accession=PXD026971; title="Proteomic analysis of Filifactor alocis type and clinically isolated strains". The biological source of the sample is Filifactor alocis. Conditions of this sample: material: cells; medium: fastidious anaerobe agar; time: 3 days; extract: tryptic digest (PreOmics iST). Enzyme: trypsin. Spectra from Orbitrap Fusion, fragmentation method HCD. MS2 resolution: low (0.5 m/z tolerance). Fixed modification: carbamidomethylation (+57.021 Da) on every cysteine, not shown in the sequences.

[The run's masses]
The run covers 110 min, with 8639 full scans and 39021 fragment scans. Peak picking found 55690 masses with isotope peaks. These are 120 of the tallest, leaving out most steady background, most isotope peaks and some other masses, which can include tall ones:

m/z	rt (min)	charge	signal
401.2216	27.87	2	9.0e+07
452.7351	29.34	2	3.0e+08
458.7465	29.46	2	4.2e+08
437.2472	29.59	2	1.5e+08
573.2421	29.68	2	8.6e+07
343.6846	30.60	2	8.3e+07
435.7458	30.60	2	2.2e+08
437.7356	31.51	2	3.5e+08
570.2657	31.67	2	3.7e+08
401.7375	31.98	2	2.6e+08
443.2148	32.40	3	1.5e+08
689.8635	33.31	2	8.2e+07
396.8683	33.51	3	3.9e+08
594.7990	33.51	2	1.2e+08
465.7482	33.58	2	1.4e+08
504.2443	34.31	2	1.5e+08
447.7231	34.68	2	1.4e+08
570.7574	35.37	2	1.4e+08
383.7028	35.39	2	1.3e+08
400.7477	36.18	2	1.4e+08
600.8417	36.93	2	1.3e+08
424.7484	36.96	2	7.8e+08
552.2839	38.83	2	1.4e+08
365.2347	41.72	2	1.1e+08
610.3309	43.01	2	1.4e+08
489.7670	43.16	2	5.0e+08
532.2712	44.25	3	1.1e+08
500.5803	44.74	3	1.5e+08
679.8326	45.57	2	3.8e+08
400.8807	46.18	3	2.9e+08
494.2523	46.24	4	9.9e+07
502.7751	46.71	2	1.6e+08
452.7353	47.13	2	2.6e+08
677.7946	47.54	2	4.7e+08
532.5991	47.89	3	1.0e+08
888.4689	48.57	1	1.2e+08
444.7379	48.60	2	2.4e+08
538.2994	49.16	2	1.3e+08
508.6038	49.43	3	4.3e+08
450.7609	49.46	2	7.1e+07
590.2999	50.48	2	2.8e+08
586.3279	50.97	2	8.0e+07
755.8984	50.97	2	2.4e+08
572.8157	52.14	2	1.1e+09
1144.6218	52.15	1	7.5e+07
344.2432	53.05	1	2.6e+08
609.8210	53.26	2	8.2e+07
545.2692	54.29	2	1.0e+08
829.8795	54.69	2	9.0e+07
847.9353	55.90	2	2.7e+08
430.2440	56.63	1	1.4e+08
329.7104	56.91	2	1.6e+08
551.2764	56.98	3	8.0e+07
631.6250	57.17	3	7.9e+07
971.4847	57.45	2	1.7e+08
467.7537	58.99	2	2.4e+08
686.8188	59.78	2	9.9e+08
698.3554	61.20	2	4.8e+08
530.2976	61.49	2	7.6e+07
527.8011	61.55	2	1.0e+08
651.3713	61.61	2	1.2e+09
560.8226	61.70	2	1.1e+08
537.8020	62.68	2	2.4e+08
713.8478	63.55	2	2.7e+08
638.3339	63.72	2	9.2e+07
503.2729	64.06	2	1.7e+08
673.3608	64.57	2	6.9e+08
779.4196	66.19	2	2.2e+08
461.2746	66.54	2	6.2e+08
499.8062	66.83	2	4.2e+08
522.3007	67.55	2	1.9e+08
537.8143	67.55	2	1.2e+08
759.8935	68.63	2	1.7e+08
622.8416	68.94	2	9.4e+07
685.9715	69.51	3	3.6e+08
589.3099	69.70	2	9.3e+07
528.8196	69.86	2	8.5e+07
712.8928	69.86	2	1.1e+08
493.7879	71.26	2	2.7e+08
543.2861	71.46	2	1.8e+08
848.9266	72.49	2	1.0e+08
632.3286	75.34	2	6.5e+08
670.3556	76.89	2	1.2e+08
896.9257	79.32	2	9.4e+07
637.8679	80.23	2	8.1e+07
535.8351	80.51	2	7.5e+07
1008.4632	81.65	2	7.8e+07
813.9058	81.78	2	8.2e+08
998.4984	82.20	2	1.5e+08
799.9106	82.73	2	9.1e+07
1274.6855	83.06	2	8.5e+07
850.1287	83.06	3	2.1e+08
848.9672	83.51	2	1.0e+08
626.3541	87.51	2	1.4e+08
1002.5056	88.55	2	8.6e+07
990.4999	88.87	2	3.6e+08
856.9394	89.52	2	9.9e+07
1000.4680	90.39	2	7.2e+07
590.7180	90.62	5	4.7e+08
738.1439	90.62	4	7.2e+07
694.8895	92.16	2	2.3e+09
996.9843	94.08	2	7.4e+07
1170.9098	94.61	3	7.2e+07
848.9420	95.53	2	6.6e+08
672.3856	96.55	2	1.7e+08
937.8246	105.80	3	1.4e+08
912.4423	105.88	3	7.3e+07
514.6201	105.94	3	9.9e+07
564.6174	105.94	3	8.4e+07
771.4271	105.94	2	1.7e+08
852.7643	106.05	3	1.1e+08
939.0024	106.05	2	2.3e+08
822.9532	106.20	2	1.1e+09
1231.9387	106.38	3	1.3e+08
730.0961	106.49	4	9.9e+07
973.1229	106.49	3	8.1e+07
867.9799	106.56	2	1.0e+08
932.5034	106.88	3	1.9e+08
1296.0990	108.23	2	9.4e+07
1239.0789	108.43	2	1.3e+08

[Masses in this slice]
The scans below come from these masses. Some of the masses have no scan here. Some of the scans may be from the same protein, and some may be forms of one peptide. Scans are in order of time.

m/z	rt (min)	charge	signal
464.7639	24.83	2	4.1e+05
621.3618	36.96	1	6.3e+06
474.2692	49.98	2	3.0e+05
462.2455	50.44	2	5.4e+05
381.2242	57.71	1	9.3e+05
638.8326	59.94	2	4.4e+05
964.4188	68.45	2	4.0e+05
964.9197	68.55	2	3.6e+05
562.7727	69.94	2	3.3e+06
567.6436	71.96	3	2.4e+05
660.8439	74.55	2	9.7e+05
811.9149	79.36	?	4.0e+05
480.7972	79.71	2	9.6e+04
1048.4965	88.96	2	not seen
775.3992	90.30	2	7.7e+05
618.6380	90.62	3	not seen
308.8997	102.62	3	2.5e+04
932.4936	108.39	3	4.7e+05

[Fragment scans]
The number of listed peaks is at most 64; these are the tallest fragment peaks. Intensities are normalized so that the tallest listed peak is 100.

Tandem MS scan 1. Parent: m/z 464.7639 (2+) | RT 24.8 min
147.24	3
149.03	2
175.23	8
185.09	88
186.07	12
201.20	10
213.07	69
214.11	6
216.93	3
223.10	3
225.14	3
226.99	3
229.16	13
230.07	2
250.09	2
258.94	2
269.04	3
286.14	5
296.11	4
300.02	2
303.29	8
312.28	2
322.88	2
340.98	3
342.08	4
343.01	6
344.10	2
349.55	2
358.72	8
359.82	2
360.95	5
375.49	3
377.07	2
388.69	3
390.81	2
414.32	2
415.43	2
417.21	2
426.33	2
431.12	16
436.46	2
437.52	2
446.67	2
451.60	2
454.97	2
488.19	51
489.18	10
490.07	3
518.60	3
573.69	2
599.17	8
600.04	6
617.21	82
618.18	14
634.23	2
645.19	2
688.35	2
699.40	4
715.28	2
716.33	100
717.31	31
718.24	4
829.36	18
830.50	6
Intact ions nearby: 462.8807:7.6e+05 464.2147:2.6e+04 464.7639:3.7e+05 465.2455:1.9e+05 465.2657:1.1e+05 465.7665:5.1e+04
Likeliest peptide: VLVEGQQR [high, 99%]
From: Lon protease (lon, D6GRS3)
Interpreted peaks:
175.23,y1
185.09,a2
213.07,b2
286.14,y2-NH3
303.29,y2
312.28,b3
358.72,y6^2
431.12,y3
488.19,y4
489.18,y4 iso1
599.17,y5-H2O
617.21,y5
618.18,y5 iso1
716.33,y6
717.31,y6 iso1
829.36,y7
830.50,y7 iso1

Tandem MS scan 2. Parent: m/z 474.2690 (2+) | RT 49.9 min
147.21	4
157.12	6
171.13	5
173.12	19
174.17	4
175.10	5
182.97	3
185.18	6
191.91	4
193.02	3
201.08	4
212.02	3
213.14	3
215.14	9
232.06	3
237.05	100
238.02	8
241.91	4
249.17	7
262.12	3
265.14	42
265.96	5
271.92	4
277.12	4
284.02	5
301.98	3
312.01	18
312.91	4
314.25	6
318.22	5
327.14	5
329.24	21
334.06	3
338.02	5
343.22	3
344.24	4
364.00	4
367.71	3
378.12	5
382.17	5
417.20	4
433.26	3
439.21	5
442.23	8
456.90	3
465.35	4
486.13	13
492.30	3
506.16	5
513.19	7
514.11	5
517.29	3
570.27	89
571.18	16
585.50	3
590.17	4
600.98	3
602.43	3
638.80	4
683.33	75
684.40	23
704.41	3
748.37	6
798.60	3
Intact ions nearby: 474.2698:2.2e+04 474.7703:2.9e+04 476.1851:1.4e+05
Likeliest peptide: TYIGAIPGR [high, 99%]
From: Lon protease (lon, D6GRS3)
Interpreted peaks:
175.10,y1
215.14,y2-NH3
232.06,y2
237.05,a2
265.14,b2
329.24,y3
378.12,b3
417.20,b4-H2O
442.23,y4
506.16,b5
513.19,y5
570.27,y6
571.18,y6 iso1
683.33,y7
684.40,y7 iso1

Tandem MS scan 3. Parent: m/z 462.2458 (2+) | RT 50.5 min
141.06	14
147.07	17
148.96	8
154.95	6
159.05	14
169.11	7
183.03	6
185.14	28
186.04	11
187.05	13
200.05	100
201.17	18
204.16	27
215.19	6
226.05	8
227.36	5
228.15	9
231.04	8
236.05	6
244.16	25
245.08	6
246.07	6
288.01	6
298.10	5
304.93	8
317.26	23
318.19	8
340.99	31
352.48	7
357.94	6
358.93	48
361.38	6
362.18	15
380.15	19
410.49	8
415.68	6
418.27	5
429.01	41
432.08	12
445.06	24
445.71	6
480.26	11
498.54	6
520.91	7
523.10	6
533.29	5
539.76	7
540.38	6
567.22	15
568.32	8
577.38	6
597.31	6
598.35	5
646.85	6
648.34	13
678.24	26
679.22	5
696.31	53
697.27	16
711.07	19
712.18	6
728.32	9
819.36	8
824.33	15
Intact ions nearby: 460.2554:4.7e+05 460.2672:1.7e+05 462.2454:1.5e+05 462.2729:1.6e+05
Likeliest peptide: NIESYLGK [fairly high, 95%]
From: Lon protease (lon, D6GRS3)
Interpreted peaks:
147.07,y1
187.05,y2-NH3
200.05,a2
204.16,y2
228.15,b2
317.26,y3
480.26,y4
567.22,y5
678.24,y6-H2O
696.31,y6
697.27,y6 iso1

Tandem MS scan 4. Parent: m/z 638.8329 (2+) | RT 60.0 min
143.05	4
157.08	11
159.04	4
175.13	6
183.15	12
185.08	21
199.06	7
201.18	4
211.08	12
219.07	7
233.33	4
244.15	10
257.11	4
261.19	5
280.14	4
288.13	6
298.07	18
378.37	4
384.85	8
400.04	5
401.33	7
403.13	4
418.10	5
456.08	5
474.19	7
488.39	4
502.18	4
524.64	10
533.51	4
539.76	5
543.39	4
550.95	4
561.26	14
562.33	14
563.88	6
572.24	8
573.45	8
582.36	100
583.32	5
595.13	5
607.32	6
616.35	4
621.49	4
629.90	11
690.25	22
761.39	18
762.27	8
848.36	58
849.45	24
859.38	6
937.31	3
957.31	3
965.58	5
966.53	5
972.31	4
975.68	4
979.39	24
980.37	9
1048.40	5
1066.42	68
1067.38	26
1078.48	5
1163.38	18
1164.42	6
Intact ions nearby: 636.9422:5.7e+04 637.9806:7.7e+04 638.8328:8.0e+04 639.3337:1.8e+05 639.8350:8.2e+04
Likeliest peptide: LPSMSAESSVLR [high, 99%]
From: Lon protease (lon, D6GRS3)
Interpreted peaks:
157.08,y1-H2O
175.13,y1
183.15,a2
211.08,b2
280.14,b3-H2O
288.13,y2
298.07,b3
474.19,y4
524.64,y10-H2O^2
561.26,y5
582.36,y11^2
629.90,p-H2O^2
690.25,y6
761.39,y7
762.27,y7 iso1
848.36,y8
849.45,y8 iso1
979.39,y9
980.37,y9 iso1
1048.40,y10-H2O
1066.42,y10
1067.38,y10 iso1
1163.38,y11
1164.42,y11 iso1

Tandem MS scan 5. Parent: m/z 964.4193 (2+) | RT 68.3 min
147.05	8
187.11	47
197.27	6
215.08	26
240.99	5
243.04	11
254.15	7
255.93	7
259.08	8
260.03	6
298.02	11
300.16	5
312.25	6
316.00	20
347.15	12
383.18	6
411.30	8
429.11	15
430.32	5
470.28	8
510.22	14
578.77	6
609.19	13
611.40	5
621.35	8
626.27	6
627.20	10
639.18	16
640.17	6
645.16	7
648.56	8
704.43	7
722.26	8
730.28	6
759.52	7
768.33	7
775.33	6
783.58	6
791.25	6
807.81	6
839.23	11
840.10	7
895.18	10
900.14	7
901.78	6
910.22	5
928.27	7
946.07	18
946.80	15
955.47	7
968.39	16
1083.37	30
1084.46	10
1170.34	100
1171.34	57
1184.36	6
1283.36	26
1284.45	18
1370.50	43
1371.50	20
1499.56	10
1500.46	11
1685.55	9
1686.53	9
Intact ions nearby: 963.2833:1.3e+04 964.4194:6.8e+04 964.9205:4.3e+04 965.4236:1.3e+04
Likeliest peptide: ELGEESISDEAEEYAEK [high, 99%]
From: Lon protease (lon, D6GRS3)
Interpreted peaks:
147.05,y1
215.08,a2
243.04,b2
259.08,y2-NH3
300.16,b3
347.15,y3
429.11,b4
510.22,y4
621.35,y5-H2O
627.20,b6-H2O
639.18,y5
640.17,y5 iso1
645.16,b6
730.28,a7
768.33,y6
839.23,y7
840.10,y7 iso1
955.47,p-H2O^2
968.39,y8
1083.37,y9
1084.46,y9 iso1
1170.34,y10
1171.34,y10 iso1
1283.36,y11
1284.45,y11 iso1
1370.50,y12
1371.50,y12 iso1
1499.56,y13
1685.55,y15
1686.53,y15 iso1

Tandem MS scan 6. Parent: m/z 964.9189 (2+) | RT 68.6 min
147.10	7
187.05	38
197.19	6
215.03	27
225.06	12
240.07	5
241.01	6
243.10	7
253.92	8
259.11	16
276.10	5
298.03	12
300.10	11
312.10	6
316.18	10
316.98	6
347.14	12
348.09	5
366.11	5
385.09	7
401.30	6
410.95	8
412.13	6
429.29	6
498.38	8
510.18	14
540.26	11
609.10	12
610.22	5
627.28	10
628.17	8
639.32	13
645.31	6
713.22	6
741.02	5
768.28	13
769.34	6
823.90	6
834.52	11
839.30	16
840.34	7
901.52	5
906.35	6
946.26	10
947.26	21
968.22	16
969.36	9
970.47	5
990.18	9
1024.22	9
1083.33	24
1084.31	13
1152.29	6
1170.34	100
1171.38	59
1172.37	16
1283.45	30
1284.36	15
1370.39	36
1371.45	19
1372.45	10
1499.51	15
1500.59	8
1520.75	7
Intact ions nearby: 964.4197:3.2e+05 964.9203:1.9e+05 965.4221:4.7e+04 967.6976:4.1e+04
Likeliest peptide: ELGEESISDEAEEYAEK at M+1 [high, 99%]
From: Lon protease (lon, D6GRS3)
Interpreted peaks:
147.10,y1
215.03,a2
225.06,b2-H2O
243.10,b2
259.11,y2-NH3
276.10,y2
300.10,b3
347.14,y3
410.95,b4-H2O
429.29,b4
510.18,y4
540.26,b5-H2O
627.28,b6-H2O
639.32,y5
645.31,b6
768.28,y6
769.34,y6 iso1
839.30,y7
840.34,y7 iso1
968.22,y8
969.36,y8 iso1
1083.33,y9
1084.31,y9 iso1
1152.29,y10-H2O
1170.34,y10
1171.38,y10 iso1
1283.45,y11
1284.36,y11 iso1
1370.39,y12
1371.45,y12 iso1
1499.51,y13
1500.59,y13 iso1

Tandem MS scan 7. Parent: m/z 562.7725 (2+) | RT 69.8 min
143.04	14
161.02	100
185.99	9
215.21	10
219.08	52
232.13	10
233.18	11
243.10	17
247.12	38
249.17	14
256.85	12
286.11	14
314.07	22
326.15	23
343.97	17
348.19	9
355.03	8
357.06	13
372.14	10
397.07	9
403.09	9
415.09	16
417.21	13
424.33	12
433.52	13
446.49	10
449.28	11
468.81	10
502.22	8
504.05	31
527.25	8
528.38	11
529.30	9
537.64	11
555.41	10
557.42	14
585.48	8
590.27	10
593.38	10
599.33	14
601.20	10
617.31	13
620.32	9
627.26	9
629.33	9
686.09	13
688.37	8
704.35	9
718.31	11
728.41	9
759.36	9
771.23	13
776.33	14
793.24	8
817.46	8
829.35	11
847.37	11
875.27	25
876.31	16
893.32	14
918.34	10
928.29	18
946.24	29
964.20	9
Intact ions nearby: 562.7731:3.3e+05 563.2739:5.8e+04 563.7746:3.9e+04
Likeliest peptide: no confident match

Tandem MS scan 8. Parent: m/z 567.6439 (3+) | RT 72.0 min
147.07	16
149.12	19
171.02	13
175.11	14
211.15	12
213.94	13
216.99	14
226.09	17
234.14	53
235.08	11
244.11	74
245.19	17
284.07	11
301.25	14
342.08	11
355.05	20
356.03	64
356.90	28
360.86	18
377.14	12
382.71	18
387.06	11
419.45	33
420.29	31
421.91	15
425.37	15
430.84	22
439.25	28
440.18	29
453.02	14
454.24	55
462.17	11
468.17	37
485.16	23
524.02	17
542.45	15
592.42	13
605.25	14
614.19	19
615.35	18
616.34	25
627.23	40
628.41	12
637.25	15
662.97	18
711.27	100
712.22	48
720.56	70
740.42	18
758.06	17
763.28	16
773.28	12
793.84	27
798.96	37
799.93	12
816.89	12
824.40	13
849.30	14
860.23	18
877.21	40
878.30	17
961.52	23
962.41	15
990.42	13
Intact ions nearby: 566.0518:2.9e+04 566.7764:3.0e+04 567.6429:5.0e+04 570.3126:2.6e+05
Likeliest peptide: NFDLHIHIPEGAIPK [high, 99%]
From: Lon protease (lon, D6GRS3)
Interpreted peaks:
147.07,y1
226.09,y2-H2O
234.14,a2
244.11,y2
356.03,y7^2
377.14,b3
439.25,b7^2
485.16,y5
614.19,y6
627.23,b5
628.41,b5 iso1
637.25,b11^2
662.97,y12^2
711.27,y7
712.22,y7 iso1
720.56,y13^2
740.42,b6
793.84,y14^2
824.40,y8
877.21,b7
878.30,b7 iso1
961.52,y9
962.41,y9 iso1
990.42,b8

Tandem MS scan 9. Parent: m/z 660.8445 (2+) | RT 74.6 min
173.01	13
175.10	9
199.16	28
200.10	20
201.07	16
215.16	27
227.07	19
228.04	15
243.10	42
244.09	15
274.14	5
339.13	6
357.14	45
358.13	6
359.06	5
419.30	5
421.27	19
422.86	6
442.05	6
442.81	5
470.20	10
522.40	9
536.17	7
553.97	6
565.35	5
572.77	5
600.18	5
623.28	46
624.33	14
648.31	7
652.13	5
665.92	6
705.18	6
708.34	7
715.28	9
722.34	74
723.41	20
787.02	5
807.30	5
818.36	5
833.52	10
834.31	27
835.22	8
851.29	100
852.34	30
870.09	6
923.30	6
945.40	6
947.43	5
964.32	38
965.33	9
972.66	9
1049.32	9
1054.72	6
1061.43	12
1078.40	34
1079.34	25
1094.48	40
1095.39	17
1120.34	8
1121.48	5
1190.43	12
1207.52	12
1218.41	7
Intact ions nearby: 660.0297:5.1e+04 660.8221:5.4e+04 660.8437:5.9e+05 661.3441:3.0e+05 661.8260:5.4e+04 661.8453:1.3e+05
Likeliest peptide: LENLEVSDFVR [high, 99%]
From: Lon protease (lon, D6GRS3)
Interpreted peaks:
175.10,y1
215.16,a2
243.10,b2
274.14,y2
339.13,b3-H2O
357.14,b3
358.13,b3 iso1
421.27,y3
470.20,b4
536.17,y4
623.28,y5
624.33,y5 iso1
722.34,y6
723.41,y6 iso1
834.31,y7-NH3
835.22,y7-NH3 iso1
851.29,y7
852.34,y7 iso1
947.43,y8-NH3
964.32,y8
965.33,y8 iso1
1061.43,y9-NH3
1078.40,y9
1079.34,y9 iso1
1190.43,y10-NH3
1207.52,y10

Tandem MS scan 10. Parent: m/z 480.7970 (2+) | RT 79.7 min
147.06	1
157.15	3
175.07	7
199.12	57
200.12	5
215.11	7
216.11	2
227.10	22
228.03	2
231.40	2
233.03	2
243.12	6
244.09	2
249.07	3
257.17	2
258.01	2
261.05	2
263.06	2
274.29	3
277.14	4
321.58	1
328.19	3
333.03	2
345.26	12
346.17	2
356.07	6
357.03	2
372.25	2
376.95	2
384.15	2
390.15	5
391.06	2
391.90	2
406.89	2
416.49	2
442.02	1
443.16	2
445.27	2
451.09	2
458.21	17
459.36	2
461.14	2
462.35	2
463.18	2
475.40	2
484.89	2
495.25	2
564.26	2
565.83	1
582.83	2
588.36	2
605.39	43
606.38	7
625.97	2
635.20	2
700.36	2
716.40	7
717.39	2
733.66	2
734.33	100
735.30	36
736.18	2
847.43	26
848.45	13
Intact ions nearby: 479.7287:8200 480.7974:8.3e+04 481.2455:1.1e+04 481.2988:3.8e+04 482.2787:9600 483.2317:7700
Likeliest peptide: ILEFLAVR [high, 99%]
From: Lon protease (lon, D6GRS3)
Interpreted peaks:
175.07,y1
199.12,a2
227.10,b2
345.26,y3
356.07,b3
357.03,b3 iso1
458.21,y4
459.36,y4 iso1
605.39,y5
606.38,y5 iso1
716.40,y6-H2O
734.33,y6
735.30,y6 iso1
847.43,y7
848.45,y7 iso1

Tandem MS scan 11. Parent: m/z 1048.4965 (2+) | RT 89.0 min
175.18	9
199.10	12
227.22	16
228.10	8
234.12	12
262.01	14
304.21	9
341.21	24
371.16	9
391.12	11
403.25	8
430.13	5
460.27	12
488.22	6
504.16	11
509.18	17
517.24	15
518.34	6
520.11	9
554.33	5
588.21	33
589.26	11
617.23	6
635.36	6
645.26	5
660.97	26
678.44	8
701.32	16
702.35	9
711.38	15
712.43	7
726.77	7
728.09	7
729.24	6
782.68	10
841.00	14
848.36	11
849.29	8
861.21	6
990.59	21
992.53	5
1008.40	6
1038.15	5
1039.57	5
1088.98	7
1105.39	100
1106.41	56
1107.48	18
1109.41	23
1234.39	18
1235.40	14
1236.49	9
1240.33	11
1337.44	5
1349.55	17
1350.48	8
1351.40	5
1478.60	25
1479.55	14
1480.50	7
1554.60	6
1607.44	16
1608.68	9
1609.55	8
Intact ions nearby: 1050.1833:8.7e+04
Likeliest peptide: ILNFEEDEPCFIANVER at M+1 [high, 99%]
From: Lon protease (lon, D6GRS3)
Interpreted peaks:
175.18,y1
199.10,a2
227.22,b2
304.21,y2
341.21,b3
403.25,y3
460.27,a4
488.22,b4
517.24,y4
518.34,y4 iso1
588.21,y5
617.23,b5
701.32,y6
702.35,y6 iso1
848.36,y7
849.29,y7 iso1
861.21,b7
990.59,b8 or y8-H2O
1008.40,y8
1105.39,y9
1106.41,y9 iso1
1234.39,y10
1235.40,y10 iso1
1349.55,y11
1350.48,y11 iso1
1478.60,y12
1479.55,y12 iso1
1607.44,y13

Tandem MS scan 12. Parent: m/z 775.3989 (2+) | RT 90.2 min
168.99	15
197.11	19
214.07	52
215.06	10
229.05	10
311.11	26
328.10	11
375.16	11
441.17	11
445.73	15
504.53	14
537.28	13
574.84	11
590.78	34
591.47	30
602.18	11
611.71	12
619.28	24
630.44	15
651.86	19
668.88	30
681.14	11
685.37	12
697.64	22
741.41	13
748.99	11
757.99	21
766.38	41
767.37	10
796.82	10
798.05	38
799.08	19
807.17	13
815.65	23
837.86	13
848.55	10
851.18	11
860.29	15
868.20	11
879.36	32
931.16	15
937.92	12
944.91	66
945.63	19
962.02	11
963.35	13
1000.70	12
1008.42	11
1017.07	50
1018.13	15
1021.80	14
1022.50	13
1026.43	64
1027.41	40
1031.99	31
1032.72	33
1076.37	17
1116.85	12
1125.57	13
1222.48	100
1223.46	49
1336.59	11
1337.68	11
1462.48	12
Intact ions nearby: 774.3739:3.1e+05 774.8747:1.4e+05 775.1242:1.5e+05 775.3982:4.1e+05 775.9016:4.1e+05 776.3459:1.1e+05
Likeliest peptide: VNNPVFLFDEIDK [high, 99%]
From: Lon protease (lon, D6GRS3)
Interpreted peaks:
197.11,b2-NH3
214.07,b2
311.11,b3-NH3
328.10,b3
375.16,y3
602.18,y5-NH3
611.71,y10^2
619.28,y5
668.88,y11^2
879.36,y7
1008.42,y8-H2O
1026.43,y8
1027.41,y8 iso1
1125.57,y9
1222.48,y10
1223.46,y10 iso1
1336.59,y11
1337.68,y11 iso1

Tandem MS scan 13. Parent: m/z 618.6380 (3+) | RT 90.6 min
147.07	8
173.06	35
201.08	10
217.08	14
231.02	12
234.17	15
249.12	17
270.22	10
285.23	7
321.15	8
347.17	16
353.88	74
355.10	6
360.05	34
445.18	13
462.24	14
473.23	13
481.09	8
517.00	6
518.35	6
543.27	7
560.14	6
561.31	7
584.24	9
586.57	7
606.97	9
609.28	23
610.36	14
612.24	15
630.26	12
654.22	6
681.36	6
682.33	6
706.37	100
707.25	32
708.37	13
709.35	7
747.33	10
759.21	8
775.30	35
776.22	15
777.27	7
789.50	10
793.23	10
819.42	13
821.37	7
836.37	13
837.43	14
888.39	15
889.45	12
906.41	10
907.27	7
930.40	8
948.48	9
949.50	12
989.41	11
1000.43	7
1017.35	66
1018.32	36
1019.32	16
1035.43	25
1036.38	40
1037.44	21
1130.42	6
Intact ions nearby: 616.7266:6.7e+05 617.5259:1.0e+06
Likeliest peptide: EFTDHYLELPFDLSK [high, 99%]
From: Lon protease (lon, D6GRS3)
Interpreted peaks:
147.07,y1
217.08,y2-NH3
234.17,y2
249.12,a2
347.17,y3
353.88,y6^2
360.05,b3-H2O
445.18,y4-NH3 or b7-H2O^2
462.24,y4
518.35,b8^2
609.28,y5
612.24,b5-H2O
630.26,b5
681.36,y11^2
706.37,y6
707.25,y6 iso1
775.30,b6-H2O
776.22,b6-H2O iso1
789.50,y13^2
793.23,b6
819.42,y7
888.39,b7-H2O
906.41,b7
948.48,y8
1035.43,b8
1130.42,b9-H2O

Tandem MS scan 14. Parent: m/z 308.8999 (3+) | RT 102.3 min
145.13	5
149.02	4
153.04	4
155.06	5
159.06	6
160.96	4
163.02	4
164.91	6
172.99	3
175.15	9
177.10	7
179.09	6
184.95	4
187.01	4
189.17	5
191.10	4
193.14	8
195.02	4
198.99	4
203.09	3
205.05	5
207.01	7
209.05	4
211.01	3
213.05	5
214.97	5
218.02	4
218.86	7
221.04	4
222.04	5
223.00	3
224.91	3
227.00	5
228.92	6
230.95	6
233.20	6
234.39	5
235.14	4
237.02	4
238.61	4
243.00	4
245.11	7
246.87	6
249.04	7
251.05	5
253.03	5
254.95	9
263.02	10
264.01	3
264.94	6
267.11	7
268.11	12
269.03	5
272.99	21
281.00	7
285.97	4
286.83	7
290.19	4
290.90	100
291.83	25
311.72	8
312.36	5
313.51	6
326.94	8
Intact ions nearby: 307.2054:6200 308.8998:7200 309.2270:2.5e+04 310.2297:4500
Likeliest peptide: none found

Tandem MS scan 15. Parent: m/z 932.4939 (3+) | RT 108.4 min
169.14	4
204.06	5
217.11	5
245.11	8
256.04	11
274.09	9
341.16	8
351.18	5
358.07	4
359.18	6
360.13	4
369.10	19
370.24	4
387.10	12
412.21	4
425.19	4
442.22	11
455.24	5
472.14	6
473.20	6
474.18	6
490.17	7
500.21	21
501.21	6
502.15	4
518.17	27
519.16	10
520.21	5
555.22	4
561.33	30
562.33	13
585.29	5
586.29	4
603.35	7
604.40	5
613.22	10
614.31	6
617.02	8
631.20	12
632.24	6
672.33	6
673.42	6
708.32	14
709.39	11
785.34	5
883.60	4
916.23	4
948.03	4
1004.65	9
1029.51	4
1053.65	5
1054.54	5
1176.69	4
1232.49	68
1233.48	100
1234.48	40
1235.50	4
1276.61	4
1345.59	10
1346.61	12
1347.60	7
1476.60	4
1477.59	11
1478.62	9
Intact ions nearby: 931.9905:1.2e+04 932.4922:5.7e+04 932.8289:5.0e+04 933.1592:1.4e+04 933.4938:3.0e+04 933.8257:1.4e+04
Likeliest peptide: unassigned

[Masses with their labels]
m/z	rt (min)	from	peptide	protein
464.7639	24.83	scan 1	VLVEGQQR	lon
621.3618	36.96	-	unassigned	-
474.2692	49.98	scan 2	TYIGAIPGR	lon
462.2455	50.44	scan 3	NIESYLGK	lon
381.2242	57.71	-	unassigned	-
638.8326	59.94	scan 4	LPSMSAESSVLR	lon
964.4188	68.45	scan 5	ELGEESISDEAEEYAEK	lon
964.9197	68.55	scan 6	ELGEESISDEAEEYAEK at M+1	lon
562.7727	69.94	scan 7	unassigned	-
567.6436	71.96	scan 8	NFDLHIHIPEGAIPK	lon
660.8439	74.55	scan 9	LENLEVSDFVR	lon
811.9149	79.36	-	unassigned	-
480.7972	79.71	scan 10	ILEFLAVR	lon
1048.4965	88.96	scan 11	ILNFEEDEPCFIANVER at M+1	lon
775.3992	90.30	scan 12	VNNPVFLFDEIDK	lon
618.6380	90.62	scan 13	EFTDHYLELPFDLSK	lon
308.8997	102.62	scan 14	unassigned	-
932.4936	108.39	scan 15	unassigned	-

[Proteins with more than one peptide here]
- Scans 1, 2, 3, 4, 5, 6, 8, 9, 10, 11, 12 and 13: 11 peptides of Lon protease (lon, D6GRS3). These scans cover residues 89-96, 99-115, 240-267, 280-291, 333-340, 396-404, 414-426, 450-464, 574-581 and 661-675 of its 773 residues.